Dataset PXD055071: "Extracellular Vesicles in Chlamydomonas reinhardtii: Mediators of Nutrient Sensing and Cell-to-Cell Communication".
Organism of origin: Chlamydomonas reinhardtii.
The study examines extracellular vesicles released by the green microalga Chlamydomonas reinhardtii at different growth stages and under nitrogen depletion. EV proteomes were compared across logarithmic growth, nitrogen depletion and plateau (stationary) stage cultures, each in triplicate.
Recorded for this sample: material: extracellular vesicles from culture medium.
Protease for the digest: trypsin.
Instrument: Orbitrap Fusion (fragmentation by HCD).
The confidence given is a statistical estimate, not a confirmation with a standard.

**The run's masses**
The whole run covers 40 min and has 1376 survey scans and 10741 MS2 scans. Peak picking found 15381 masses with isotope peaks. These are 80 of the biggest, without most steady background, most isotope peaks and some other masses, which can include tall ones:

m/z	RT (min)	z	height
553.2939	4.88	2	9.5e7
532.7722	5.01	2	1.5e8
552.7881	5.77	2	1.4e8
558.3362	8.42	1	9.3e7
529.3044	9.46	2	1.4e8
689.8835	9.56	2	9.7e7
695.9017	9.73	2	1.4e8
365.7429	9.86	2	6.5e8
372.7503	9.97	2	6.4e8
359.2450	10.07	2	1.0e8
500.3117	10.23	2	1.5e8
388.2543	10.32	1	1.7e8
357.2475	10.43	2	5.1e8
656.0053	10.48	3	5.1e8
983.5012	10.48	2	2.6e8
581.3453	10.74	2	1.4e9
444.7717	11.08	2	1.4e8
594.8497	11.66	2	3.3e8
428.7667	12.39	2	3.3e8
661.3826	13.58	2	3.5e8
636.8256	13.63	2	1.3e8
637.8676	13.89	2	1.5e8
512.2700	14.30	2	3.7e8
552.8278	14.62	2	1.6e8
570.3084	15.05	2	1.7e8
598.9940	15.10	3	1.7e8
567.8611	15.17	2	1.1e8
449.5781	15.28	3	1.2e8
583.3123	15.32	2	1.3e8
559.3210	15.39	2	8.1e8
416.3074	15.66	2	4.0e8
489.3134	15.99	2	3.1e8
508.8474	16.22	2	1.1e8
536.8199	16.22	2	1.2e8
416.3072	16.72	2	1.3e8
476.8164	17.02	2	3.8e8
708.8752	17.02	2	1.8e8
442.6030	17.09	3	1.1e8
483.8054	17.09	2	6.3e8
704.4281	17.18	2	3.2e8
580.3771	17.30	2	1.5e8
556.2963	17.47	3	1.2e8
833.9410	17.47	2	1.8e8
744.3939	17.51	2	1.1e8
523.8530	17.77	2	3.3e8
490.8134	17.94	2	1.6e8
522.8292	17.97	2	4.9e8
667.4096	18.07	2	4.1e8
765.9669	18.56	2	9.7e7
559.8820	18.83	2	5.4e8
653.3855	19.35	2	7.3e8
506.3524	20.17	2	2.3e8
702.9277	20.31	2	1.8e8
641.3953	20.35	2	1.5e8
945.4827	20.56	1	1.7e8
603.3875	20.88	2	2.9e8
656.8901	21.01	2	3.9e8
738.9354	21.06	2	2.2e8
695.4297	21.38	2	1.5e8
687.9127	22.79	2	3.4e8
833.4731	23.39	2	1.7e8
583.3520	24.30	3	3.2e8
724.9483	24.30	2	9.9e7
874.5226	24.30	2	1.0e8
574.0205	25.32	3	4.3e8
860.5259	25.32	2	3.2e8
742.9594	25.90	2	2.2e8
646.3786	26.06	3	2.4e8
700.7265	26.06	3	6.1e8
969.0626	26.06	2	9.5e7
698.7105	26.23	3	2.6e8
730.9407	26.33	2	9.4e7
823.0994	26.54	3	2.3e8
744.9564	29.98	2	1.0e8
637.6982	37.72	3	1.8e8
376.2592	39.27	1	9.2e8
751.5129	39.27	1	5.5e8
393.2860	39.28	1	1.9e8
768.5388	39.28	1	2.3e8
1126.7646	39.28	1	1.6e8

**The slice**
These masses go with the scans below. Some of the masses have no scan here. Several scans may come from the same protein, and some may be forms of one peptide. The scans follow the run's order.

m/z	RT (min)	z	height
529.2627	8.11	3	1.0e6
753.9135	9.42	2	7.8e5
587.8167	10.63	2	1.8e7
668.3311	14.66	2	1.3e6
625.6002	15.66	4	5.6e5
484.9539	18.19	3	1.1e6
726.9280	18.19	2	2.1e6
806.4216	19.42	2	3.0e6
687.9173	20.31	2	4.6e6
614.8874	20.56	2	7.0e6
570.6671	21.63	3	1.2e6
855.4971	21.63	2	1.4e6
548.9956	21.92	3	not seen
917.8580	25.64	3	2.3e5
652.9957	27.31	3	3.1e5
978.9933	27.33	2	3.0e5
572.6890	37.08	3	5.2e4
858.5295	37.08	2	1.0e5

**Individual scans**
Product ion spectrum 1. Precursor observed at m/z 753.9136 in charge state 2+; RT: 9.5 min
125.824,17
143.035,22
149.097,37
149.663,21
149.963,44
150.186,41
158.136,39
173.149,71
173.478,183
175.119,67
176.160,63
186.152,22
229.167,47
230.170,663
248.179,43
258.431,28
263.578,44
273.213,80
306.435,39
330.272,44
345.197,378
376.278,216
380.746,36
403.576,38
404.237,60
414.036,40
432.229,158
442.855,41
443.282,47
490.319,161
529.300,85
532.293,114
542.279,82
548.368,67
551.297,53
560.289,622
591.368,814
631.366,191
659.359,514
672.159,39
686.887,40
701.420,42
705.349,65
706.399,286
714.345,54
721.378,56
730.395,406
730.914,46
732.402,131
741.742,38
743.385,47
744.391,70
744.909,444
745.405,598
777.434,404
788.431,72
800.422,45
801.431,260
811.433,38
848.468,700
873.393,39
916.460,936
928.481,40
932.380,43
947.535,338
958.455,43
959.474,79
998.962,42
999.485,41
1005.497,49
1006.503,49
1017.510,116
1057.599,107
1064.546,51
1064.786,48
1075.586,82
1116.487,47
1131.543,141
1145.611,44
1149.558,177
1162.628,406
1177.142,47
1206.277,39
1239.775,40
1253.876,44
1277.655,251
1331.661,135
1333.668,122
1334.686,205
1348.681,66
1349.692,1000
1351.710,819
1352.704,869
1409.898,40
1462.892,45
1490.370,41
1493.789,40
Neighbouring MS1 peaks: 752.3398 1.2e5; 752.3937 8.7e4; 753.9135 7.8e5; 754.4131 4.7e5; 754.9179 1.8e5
Ranking:
1. [TMT6plex]-DSQVAADTNK[TMT6plex] [very strong]
Fragment annotation:
230.170	tag ion
345.197	b1
376.278	y1
404.237	a2
432.229	b2
490.319	y2
529.300	y8-H2O^2+
532.293	a3
542.279	b3-H2O
560.289	b3
591.368	y3
631.366	a4
659.359	b4
706.399	y4
730.395	b5
744.909	prec-H2O^2+
745.405	prec-NH3^2+
777.434	y5
801.431	b6
848.468	y6
916.460	b7
947.535	y7
999.485	b8-H2O
1017.510	b8
1057.599	y8-H2O
1075.586	y8
1131.543	b9
1145.611	y9-NH3
1162.628	y9

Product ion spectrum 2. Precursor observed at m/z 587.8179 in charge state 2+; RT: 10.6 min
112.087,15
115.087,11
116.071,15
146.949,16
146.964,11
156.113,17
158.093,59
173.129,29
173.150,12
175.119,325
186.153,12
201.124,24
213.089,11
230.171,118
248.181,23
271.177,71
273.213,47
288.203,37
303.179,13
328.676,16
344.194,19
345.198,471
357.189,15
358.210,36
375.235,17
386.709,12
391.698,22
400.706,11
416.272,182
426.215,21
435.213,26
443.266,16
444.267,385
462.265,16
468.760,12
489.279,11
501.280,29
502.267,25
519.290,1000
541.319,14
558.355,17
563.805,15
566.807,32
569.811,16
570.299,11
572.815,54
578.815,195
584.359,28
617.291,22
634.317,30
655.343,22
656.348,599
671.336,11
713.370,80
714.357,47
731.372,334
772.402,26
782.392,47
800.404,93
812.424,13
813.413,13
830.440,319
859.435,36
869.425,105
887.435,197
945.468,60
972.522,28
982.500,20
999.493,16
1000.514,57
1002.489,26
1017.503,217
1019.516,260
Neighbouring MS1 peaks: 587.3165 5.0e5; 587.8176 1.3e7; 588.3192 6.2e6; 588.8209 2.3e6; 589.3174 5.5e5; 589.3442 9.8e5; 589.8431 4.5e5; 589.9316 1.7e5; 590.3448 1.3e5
Ranking:
1. [TMT6plex]-DVPDGSSIR [very strong]
Fragment annotation:
112.087	imm R-NH3
158.093	y1-NH3
173.129	int SI-CO
175.119	y1
201.124	int SI
213.089	int PD
230.171	tag ion
271.177	y2-NH3
288.203	y2
345.198	b1
358.210	y3-NH3
375.235	y3
416.272	a2
444.267	b2
462.265	y4
501.280	y5-H2O
502.267	y5-NH3
519.290	y5
541.319	b3
578.815	prec-H2O^2+
617.291	y6-NH3
634.317	y6
656.348	b4
713.370	b5
731.372	y7
772.402	a6
782.392	b6-H2O
800.404	b6
812.424	y8-H2O
813.413	y8-NH3
830.440	y8
859.435	a7
869.425	b7-H2O
887.435	b7
972.522	a8
982.500	b8-H2O
1000.514	b8

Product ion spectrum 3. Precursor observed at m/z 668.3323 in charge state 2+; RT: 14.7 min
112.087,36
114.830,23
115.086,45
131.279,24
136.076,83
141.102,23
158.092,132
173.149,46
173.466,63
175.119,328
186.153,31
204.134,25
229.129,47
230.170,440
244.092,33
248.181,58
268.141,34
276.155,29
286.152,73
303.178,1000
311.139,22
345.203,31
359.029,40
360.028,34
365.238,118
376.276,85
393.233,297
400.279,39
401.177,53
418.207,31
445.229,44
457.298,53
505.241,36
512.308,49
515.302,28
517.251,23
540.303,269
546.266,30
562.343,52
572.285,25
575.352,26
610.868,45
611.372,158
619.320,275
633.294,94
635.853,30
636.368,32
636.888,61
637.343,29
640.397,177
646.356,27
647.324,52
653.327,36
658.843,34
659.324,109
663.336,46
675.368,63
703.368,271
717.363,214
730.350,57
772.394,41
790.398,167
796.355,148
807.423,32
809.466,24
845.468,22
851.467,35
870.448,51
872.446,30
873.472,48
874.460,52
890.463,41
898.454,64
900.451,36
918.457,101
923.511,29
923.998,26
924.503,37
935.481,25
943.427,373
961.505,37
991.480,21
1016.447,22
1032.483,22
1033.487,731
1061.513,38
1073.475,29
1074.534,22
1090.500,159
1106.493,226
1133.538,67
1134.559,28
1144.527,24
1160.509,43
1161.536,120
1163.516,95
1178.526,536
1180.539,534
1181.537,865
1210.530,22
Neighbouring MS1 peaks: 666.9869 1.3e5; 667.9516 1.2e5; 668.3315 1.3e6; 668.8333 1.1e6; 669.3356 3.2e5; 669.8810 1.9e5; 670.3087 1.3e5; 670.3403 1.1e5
Ranking:
1. [TMT6plex]-YFYSQDGAR [very strong]
Fragment annotation:
112.087	imm R-NH3
136.076	imm Y
158.092	y1-NH3
175.119	y1
229.129	y2-NH3
230.170	tag ion
244.092	int QD
286.152	y3-NH3
303.178	y3
311.139	int FY
365.238	a1
393.233	b1
401.177	y4-NH3
418.207	y4
512.308	a2
540.303	b2
546.266	y5
633.294	y6
659.324	prec-H2O^2+
675.368	a3
703.368	b3
772.394	b4-H2O
790.398	b4
796.355	y7
890.463	a5
900.451	b5-H2O
918.457	b5
943.427	y8
1016.447	b6-NH3
1033.487	b6
1073.475	b7-NH3
1090.500	b7
1144.527	b8-NH3
1161.536	b8

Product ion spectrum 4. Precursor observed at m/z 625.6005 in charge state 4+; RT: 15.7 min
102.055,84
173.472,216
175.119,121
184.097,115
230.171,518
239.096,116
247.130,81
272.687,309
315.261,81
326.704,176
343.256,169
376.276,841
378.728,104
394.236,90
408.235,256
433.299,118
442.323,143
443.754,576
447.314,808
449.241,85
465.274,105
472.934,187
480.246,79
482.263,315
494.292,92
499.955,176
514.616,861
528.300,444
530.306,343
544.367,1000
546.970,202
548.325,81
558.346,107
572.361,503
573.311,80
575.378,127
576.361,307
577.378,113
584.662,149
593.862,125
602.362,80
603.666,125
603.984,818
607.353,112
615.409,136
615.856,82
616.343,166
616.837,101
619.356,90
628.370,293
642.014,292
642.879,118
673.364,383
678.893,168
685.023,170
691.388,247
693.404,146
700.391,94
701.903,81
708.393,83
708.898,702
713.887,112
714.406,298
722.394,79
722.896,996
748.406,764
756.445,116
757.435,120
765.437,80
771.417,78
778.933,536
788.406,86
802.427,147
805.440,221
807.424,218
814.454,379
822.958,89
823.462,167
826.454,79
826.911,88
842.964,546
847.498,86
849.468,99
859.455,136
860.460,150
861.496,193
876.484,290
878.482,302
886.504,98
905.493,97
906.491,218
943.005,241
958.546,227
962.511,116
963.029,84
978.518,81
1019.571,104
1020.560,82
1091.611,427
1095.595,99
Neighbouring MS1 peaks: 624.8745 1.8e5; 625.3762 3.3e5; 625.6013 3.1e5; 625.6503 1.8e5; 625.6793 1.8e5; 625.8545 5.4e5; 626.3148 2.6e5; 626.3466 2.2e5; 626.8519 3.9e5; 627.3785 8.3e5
Ranking:
1. [TMT6plex]-RDDEK[TMT6plex]EGGVPPLGDEAK[TMT6plex] [strong]
Fragment annotation:
102.055	imm E
230.171	tag ion
376.276	y1
447.314	y2
449.241	b8^3+
480.246	int PPLGD
482.263	b9^3+
514.616	b10^3+
528.300	y8^2+
546.970	b11^3+
558.346	y3-H2O
576.361	y3
584.662	b12^3+
603.666	b13^3+
616.343	b6^2+
642.014	b14^3+
673.364	b8^2+
685.023	b15^3+
691.388	y4
713.887	b9-H2O^2+
722.896	b9^2+
748.406	y5
771.417	b10^2+
861.496	y6
876.484	b12^2+
958.546	y7
962.511	b14^2+

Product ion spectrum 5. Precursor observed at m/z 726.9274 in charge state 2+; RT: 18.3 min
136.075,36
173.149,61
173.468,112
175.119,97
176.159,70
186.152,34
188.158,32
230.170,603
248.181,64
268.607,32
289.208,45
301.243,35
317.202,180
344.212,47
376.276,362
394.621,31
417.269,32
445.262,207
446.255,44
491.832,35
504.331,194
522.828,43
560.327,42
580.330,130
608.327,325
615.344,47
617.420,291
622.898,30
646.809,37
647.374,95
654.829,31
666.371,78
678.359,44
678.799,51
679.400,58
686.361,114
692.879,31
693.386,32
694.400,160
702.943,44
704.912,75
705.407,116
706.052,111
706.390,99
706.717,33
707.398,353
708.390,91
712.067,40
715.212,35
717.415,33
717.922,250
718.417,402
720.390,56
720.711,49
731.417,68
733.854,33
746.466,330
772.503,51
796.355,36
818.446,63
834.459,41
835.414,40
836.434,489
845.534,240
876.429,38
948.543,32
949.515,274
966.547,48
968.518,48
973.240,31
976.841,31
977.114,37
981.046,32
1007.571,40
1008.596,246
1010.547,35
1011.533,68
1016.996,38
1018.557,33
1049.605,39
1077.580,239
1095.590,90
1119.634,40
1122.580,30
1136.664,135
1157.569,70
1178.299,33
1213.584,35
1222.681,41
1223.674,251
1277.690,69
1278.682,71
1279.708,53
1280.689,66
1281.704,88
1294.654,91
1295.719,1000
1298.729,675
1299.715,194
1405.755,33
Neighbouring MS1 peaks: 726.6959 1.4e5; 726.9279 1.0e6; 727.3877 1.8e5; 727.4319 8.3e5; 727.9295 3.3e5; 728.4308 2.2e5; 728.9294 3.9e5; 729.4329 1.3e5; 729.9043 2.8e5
Ranking:
1. [TMT6plex]-SQYVELQK[TMT6plex] [very strong]
Fragment annotation:
136.075	imm Y
230.170	tag ion
289.208	a1
317.202	b1
376.276	y1
417.269	a2
445.262	b2
504.331	y2
560.327	y7-NH3^2+
580.330	a3
608.327	b3
617.420	y3
679.400	a4
707.398	b4
717.922	prec-H2O^2+
718.417	prec-NH3^2+
746.466	y4
836.434	b5
845.534	y5
949.515	b6
1008.596	y6
1077.580	b7
1119.634	y7-NH3
1136.664	y7

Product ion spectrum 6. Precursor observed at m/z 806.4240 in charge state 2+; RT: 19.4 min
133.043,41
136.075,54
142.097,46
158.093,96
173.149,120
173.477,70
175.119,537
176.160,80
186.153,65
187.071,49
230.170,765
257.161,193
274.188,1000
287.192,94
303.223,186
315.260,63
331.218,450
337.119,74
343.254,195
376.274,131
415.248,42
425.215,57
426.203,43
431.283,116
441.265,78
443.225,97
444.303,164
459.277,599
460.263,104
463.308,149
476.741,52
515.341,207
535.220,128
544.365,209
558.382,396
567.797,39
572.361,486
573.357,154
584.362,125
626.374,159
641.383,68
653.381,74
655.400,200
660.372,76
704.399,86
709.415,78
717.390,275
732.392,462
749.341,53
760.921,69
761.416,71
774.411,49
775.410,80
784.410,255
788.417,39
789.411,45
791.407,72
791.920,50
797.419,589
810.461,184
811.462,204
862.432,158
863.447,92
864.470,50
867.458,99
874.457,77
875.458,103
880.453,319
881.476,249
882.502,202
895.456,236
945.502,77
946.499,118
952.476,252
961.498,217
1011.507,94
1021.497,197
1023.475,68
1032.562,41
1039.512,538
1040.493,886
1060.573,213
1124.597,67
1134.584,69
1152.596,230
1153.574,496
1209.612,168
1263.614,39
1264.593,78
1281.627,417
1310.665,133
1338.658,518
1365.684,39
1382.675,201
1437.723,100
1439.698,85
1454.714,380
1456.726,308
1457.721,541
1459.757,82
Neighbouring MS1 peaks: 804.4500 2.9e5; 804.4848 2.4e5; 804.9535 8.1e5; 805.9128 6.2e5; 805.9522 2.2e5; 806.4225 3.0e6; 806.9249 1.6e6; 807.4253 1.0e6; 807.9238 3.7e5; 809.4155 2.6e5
Ranking:
1. [TMT6plex]-TQIC[Carbamidomethyl]YGSIGEVR [very strong]
Fragment annotation:
133.043	imm C(cam)
136.075	imm Y
158.093	y1-NH3
175.119	y1
187.071	int GE
230.170	tag ion
257.161	y2-NH3
274.188	y2
303.223	a1
331.218	b1
431.283	a2
441.265	b2-H2O
443.225	y4-NH3
459.277	b2
544.365	a3
572.361	b3
660.372	y6
704.399	a4
717.390	y7
732.392	b4
797.419	prec-H2O^2+
867.458	a5
880.453	y8
895.456	b5
952.476	b6
1021.497	b7-H2O
1039.512	b7
1040.493	y9
1124.597	a8
1134.584	b8-H2O
1152.596	b8
1153.574	y10
1209.612	b9
1263.614	y11-H2O
1264.593	y11-NH3
1281.627	y11
1310.665	a10
1338.658	b10
1437.723	b11

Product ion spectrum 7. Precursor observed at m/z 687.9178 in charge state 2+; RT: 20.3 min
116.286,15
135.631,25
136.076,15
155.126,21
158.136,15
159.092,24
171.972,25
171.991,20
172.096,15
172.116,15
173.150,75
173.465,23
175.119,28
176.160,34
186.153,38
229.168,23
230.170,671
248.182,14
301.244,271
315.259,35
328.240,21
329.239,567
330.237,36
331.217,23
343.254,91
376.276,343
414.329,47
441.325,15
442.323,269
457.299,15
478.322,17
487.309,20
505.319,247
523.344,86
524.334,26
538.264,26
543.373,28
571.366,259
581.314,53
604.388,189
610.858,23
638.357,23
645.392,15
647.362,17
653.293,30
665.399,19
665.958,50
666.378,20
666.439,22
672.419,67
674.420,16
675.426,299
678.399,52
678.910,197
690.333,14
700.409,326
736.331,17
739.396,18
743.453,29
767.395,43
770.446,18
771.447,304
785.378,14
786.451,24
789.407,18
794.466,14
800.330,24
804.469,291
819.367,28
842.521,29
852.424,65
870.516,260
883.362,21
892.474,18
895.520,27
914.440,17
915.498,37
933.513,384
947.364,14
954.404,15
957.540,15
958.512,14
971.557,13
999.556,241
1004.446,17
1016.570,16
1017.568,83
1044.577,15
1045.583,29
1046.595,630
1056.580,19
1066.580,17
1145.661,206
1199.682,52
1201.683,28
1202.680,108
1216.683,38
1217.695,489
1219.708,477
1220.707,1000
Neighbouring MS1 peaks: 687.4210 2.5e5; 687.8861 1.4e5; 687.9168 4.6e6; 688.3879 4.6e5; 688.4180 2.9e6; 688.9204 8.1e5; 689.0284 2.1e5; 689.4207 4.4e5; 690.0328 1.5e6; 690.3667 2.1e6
Ranking:
1. [TMT6plex]-VIEEAVEK[TMT6plex] [very strong]
Fragment annotation:
230.170	tag ion
301.244	a1
329.239	b1
376.276	y1
414.329	a2
442.323	b2
487.309	y2-H2O
505.319	y2
543.373	a3
571.366	b3
604.388	y3
672.419	a4
675.426	y4
678.910	prec-H2O^2+
700.409	b4
743.453	a5
771.447	b5
786.451	y5-H2O
804.469	y5
842.521	a6
870.516	b6
915.498	y6-H2O
933.513	y6
971.557	a7
999.556	b7
1046.595	y7

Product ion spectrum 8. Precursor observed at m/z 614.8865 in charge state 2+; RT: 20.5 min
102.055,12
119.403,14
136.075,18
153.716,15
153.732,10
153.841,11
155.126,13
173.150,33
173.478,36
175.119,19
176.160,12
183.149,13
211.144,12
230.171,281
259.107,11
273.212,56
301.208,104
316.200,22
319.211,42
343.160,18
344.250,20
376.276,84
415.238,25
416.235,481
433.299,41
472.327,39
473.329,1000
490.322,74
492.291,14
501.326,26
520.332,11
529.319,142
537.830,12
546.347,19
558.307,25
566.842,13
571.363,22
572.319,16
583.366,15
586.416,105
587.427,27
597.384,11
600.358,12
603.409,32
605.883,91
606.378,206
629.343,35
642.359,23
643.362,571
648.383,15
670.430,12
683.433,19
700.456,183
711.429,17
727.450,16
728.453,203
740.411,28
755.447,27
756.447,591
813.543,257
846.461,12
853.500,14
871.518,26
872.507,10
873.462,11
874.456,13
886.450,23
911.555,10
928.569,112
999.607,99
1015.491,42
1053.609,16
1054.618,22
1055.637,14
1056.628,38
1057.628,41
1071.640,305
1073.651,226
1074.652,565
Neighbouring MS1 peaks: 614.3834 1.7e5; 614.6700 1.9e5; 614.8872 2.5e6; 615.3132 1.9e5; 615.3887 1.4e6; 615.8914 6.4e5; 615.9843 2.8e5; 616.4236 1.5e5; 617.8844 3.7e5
Ranking:
1. [TMT6plex]-ADINIPK[TMT6plex] [very strong]
Fragment annotation:
183.149	int IP-CO
211.144	int IP
230.171	tag ion
273.212	a1
301.208	b1
343.160	int DIN
376.276	y1
416.235	b2
473.329	y2
501.326	a3
529.319	b3
586.416	y3
605.883	prec-H2O^2+
606.378	prec-NH3^2+
643.362	b4
683.433	y4-NH3
700.456	y4
728.453	a5
756.447	b5
813.543	y5
853.500	b6
928.569	y6

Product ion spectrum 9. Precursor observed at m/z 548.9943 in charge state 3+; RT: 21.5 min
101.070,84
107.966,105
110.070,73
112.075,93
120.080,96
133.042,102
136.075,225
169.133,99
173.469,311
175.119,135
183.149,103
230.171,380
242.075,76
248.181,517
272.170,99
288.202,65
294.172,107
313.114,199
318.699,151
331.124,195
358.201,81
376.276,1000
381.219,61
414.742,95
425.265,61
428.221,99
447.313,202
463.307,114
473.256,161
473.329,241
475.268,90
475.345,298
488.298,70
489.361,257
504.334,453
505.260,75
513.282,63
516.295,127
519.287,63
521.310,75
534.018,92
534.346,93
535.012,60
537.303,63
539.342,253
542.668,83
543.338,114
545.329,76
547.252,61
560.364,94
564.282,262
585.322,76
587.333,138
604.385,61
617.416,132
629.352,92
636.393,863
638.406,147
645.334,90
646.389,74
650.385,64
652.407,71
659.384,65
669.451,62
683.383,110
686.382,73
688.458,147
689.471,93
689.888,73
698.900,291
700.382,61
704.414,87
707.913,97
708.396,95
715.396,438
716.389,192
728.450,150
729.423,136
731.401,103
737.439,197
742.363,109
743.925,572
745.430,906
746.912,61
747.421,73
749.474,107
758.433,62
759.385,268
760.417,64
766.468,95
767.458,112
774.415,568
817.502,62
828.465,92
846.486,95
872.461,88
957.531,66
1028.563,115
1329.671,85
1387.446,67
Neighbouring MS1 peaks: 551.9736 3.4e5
Ranking:
1. [TMT6plex]-QSAAQLEALGAK[TMT6plex] [very strong]
Fragment annotation:
101.070	imm Q
230.171	tag ion
376.276	y1
447.313	y2
488.298	a3
504.334	y3
516.295	b3
521.310	y8-NH3^2+
587.333	b4
617.416	y4
688.458	y5
715.396	b5
817.502	y6
828.465	b6
957.531	b7
1028.563	b8

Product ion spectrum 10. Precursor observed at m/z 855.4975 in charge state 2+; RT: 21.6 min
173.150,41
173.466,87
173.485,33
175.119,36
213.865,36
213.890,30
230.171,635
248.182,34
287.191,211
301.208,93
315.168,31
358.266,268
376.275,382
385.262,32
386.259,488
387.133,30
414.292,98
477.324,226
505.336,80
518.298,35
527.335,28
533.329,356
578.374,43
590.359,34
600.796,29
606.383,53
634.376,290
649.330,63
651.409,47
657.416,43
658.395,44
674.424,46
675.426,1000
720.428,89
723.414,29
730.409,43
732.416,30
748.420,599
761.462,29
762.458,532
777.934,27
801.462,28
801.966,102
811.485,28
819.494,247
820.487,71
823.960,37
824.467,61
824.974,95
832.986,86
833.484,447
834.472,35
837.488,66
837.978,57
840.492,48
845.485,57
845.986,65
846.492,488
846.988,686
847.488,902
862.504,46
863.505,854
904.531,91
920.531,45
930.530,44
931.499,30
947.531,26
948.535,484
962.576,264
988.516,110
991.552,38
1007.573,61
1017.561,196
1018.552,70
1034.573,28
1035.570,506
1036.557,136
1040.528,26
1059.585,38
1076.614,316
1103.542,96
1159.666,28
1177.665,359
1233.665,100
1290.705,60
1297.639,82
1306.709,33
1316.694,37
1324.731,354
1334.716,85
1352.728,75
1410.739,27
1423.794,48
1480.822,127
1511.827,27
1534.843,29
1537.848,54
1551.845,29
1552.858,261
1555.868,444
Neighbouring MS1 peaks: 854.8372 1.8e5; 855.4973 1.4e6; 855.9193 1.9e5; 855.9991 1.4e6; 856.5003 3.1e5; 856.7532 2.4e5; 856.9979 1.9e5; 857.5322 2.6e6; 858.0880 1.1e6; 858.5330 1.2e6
Ranking:
1. [TMT6plex]-GVFTNVTSPTTK[TMT6plex] [very strong]
Fragment annotation:
230.171	tag ion
287.191	b1
315.168	int TNV
358.266	a2
376.275	y1
386.259	b2
477.324	y2
505.336	a3
533.329	b3
578.374	y3
606.383	a4
634.376	b4
657.416	y4-H2O
658.395	y4-NH3
675.426	y4
720.428	a5
730.409	b5-H2O
748.420	b5
762.458	y5
819.494	a6
845.485	y6-H2O
846.492	prec-H2O^2+
846.988	prec-NH3^2+
847.488	b6
863.505	y6
930.530	b7-H2O
931.499	b7-NH3
948.535	b7
962.576	y7
1007.573	a8
1017.561	b8-H2O
1018.552	b8-NH3
1035.570	b8
1059.585	y8-NH3
1076.614	y8
1159.666	y9-H2O
1177.665	y9
1233.665	b10
1306.709	y10-H2O
1316.694	b11-H2O
1324.731	y10
1334.716	b11
1423.794	y11

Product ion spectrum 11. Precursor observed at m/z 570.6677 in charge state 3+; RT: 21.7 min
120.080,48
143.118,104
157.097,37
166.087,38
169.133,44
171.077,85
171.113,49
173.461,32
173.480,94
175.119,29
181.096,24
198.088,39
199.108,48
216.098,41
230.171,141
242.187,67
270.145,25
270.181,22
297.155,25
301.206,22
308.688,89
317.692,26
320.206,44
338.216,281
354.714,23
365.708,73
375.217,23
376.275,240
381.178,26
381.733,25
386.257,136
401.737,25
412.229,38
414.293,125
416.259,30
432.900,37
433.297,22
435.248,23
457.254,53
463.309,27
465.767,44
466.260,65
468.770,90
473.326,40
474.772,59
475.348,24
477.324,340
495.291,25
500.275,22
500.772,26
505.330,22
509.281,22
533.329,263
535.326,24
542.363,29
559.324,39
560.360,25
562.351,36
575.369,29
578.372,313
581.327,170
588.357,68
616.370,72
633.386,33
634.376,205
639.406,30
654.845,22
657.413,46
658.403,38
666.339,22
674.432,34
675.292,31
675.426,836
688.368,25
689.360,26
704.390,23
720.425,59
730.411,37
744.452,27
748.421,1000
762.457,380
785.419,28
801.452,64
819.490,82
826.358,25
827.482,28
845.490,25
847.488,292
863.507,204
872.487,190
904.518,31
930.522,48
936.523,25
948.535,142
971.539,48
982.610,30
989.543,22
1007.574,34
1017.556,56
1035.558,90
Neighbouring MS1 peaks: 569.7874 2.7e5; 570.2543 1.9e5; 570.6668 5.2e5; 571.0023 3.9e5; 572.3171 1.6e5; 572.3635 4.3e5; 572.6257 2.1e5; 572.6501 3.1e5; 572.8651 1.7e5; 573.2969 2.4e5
The same neutral mass as scan 10, at another charge and at about the same time. Recurring here: scan 10's b6, b7, y1, y2, y3, y4, y5 and y6.
Ranking:
1. [TMT6plex]-GVFTNVTSPTTK[TMT6plex] [very strong]
Fragment annotation:
120.080	imm F
171.113	int PT-CO
181.096	int PT-H2O
198.088	int TN-H2O
199.108	int PT
216.098	int TN
230.171	tag ion
338.216	y4^2+
376.275	y1
381.733	y5^2+
386.257	b2
477.324	y2
505.330	a3
533.329	b3
560.360	y3-H2O
578.372	y3
616.370	b4-H2O
634.376	b4
657.413	y4-H2O
658.403	y4-NH3
675.426	y4
720.425	a5
730.411	b5-H2O
744.452	y5-H2O
748.421	b5
762.457	y5
819.490	a6
845.490	y6-H2O
847.488	b6
863.507	y6
930.522	b7-H2O
948.535	b7
1017.556	b8-H2O

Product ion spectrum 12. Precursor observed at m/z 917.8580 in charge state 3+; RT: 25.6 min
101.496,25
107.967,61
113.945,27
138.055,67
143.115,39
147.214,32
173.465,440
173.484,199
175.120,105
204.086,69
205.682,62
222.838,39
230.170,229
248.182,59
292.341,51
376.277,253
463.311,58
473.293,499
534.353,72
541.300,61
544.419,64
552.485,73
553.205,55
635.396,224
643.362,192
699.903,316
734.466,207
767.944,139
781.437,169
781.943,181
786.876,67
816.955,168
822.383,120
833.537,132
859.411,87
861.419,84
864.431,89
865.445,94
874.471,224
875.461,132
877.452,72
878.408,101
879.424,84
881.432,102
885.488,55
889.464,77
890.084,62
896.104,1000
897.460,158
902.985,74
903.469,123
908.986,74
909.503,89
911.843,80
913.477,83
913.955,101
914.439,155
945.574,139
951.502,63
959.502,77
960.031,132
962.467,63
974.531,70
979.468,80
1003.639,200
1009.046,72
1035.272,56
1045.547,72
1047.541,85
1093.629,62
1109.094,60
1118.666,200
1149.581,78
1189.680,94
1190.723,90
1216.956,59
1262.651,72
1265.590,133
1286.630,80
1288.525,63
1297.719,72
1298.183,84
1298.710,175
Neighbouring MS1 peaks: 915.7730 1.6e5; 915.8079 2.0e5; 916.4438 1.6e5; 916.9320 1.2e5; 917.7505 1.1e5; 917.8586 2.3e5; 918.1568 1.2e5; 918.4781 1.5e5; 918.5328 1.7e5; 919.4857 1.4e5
Ranking:
1. [TMT6plex]-SGVK[TMT6plex]DPENLYAN[Deamidated]GLVVTSAK[TMT6plex] picked at isotope +1 [strong]
Fragment annotation:
230.170	tag ion
376.277	y1
473.293	b3
534.353	y3
635.396	y4
643.362	b8^2+
699.903	b9^2+
734.466	y5
781.437	b10^2+
781.943	y13-NH3^2+
816.955	b11^2+
833.537	y6
865.445	b12-H2O^2+
874.471	b12^2+
902.985	b13^2+
911.843	prec-NH3^3+
945.574	b5
959.502	b14^2+
1003.639	y8
1009.046	b15^2+
1109.094	b17^2+
1118.666	y9
1189.680	y10

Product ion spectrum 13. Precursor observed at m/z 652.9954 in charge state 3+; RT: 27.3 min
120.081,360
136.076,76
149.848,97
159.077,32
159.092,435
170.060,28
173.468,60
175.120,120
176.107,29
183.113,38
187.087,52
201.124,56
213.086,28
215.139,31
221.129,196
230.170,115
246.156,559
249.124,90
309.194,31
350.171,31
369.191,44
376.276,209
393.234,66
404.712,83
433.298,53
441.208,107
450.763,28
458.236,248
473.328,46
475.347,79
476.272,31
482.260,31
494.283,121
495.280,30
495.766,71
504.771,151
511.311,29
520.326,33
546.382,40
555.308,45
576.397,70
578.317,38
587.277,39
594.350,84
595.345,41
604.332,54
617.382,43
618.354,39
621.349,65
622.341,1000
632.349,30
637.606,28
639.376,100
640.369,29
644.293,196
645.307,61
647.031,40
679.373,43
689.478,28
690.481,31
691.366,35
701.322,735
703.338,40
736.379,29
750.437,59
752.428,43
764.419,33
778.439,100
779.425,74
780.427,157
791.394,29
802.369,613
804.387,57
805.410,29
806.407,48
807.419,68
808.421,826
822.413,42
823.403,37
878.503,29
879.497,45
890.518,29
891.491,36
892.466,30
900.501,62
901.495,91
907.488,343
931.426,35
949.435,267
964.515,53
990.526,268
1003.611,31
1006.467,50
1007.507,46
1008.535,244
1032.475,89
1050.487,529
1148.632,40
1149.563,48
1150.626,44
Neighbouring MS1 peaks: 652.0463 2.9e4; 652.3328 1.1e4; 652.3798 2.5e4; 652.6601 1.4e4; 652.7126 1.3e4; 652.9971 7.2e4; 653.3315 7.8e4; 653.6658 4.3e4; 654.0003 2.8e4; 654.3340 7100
Ranking:
1. [TMT6plex]-YTQWVTFTGGEPDAR [very strong]
Fragment annotation:
120.081	imm F
136.076	imm Y
159.077	int TG
159.092	imm W
175.120	y1
183.113	int VT-H2O
201.124	int VT
213.086	int PD
221.129	int TF-CO
230.170	tag ion
246.156	y2
249.124	int TF
350.171	int TFT
393.234	b1
441.208	y4-NH3
458.236	y4
476.272	b2-H2O
494.283	b2
587.277	y5
594.350	a3
604.332	b3-H2O
622.341	b3
701.322	y7
780.427	a4
791.394	b4-NH3
802.369	y8
808.421	b4
879.497	a5
907.488	b5
931.426	y9-H2O
949.435	y9
990.526	b6-H2O
1008.535	b6
1032.475	y10-H2O
1050.487	y10
1149.563	y11

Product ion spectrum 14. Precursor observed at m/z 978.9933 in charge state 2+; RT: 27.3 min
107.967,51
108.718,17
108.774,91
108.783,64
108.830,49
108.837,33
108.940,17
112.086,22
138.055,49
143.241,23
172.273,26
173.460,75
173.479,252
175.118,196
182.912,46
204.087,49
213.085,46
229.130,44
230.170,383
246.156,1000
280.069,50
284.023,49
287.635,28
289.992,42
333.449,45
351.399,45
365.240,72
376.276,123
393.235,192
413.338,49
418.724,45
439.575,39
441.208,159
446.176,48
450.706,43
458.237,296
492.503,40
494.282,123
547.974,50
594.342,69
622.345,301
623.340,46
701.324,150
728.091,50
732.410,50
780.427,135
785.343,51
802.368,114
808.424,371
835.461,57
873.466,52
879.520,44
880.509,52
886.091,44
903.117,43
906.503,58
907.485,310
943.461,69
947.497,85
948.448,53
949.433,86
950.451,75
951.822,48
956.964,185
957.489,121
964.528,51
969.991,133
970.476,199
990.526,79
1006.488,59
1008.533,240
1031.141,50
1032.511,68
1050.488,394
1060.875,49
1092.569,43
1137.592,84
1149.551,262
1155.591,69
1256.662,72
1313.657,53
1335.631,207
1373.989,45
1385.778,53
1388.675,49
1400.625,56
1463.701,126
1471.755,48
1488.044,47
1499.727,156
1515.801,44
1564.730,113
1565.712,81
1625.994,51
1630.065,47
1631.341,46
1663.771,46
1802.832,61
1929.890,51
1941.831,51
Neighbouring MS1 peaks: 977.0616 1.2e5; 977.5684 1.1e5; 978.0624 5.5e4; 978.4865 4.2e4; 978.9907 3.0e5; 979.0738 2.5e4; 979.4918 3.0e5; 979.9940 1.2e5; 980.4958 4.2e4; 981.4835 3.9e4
Same neutral mass as scan 13, in a different charge state and at about the same time. Shared peaks include that scan's y1, y2, y4, y7, y8, y9, y10 and y11.
Ranking:
1. [TMT6plex]-YTQWVTFTGGEPDAR [strong]
Fragment annotation:
112.086	imm R-NH3
175.118	y1
213.085	int PD
229.130	y2-NH3
230.170	tag ion
246.156	y2
365.240	a1
393.235	b1
441.208	y4-NH3
458.237	y4
494.282	b2
594.342	a3
622.345	b3
701.324	y7
780.427	a4
785.343	y8-NH3
802.368	y8
808.424	b4
907.485	b5
949.433	y9
969.991	prec-H2O^2+
970.476	prec-NH3^2+
990.526	b6-H2O
1008.533	b6
1050.488	y10
1137.592	b7-H2O
1149.551	y11
1155.591	b7
1256.662	b8
1313.657	b9
1335.631	y12
1463.701	y13
1499.727	b11
1564.730	y14

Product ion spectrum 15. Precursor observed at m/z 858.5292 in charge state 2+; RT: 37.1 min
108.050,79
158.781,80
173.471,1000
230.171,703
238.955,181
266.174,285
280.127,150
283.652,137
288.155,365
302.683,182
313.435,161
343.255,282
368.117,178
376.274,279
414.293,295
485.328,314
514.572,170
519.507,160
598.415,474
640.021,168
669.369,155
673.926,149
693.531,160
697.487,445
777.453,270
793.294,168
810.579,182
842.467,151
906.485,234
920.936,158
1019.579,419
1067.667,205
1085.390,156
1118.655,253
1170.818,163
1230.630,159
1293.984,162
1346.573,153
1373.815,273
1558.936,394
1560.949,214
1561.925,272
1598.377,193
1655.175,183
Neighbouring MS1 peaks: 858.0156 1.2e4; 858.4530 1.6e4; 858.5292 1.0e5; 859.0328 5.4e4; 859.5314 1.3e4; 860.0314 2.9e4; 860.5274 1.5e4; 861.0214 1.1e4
Ranking:
1. [TMT6plex]-LAALVIEQLC[Carbamidomethyl]K[TMT6plex] [very strong]
Fragment annotation:
230.171	tag ion
343.255	b1
376.274	y1
414.293	b2
485.328	b3
598.415	b4
697.487	b5
777.453	y4
810.579	b6
906.485	y5
1019.579	y6
1067.667	b8
1118.655	y7
1373.815	y10

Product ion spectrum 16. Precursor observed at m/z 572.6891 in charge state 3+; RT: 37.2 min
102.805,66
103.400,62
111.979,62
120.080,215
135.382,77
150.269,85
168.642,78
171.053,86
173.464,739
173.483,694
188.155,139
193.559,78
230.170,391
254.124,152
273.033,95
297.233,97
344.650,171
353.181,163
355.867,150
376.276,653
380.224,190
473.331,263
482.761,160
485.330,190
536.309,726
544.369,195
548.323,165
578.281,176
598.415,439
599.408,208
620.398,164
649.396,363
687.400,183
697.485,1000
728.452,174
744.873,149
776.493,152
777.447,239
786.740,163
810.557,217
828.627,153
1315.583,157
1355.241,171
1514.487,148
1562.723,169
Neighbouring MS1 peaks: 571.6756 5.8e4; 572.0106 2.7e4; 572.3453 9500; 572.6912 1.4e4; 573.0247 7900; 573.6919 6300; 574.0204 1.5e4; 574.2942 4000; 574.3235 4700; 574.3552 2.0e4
Same neutral mass as scan 15, at another charge and at about the same time. The peaks in common include scan 15's b3, b4, b5, y1 and y4.
Ranking:
1. [TMT6plex]-LAALVIEQLC[Carbamidomethyl]K[TMT6plex] [very strong]
Fragment annotation:
230.170	tag ion
376.276	y1
485.330	b3
536.309	y2
598.415	b4
649.396	y3
687.400	y10^2+
697.485	b5
777.447	y4
810.557	b6

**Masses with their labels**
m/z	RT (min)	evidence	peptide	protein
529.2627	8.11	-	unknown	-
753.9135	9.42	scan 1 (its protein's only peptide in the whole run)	[TMT6plex]-DSQVAADTNK[TMT6plex]	Peptidase C14 caspase domain-containing protein (A0A2K3D3W9) (rests on one peptide)
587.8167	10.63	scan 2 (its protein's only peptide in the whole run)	[TMT6plex]-DVPDGSSIR	phosphoglycerate mutase (2,3-diphosphoglycerate-independent) (A8HVU5) (rests on one peptide)
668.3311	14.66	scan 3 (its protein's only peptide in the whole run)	[TMT6plex]-YFYSQDGAR	RSP9 (rests on one peptide)
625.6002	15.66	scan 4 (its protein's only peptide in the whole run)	[TMT6plex]-RDDEK[TMT6plex]EGGVPPLGDEAK[TMT6plex]	Inositol hexakisphosphate and diphosphoinositol-pentakisphosphate kinase (A0A2K3DY21) (rests on one peptide)
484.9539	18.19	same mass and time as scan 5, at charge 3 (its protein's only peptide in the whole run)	[TMT6plex]-SQYVELQK[TMT6plex]	AB hydrolase-1 domain-containing protein (A0A2K3D8Q3) (rests on one peptide)
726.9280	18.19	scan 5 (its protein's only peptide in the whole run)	[TMT6plex]-SQYVELQK[TMT6plex]	AB hydrolase-1 domain-containing protein (A0A2K3D8Q3) (rests on one peptide)
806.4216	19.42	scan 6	[TMT6plex]-TQIC[Carbamidomethyl]YGSIGEVR	CSBP
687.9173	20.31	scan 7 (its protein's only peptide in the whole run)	[TMT6plex]-VIEEAVEK[TMT6plex]	GLN2 (rests on one peptide)
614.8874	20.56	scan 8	[TMT6plex]-ADINIPK[TMT6plex]	SRCR domain-containing protein (A0A2K3DBQ8)
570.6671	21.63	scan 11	[TMT6plex]-GVFTNVTSPTTK[TMT6plex]	a variant or close relative of CSBP
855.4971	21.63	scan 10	[TMT6plex]-GVFTNVTSPTTK[TMT6plex]	a variant or close relative of CSBP
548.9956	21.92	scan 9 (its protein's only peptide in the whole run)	[TMT6plex]-QSAAQLEALGAK[TMT6plex]	Uncharacterized protein (A0A2K3D4C3) (rests on one peptide)
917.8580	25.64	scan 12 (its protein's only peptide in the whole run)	[TMT6plex]-SGVK[TMT6plex]DPENLYAN[Deamidated]GLVVTSAK[TMT6plex] picked at isotope +1	Uncharacterized protein (A0A2K3DRA4) (rests on one peptide)
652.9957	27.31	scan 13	[TMT6plex]-YTQWVTFTGGEPDAR	SRCR domain-containing protein (A0A2K3DBQ8)
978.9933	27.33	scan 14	[TMT6plex]-YTQWVTFTGGEPDAR	SRCR domain-containing protein (A0A2K3DBQ8)
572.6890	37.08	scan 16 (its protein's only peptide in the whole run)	[TMT6plex]-LAALVIEQLC[Carbamidomethyl]K[TMT6plex]	Uncharacterized protein (A0A2K3D3G3) (rests on one peptide)
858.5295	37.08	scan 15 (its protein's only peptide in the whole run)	[TMT6plex]-LAALVIEQLC[Carbamidomethyl]K[TMT6plex]	Uncharacterized protein (A0A2K3D3G3) (rests on one peptide)

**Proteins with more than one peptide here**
- Scans 6, 10 and 11: 2 peptides of Sedoheptulose-1,7-bisphosphatase, chloroplastic (CSBP, P46284) or of its close relatives.
- Scans 8, 13 and 14: 2 peptides of SRCR domain-containing protein (CHLRE_10g458900v5, A0A2K3DBQ8). These scans cover residues 206-212 and 378-392 of its 422 residues.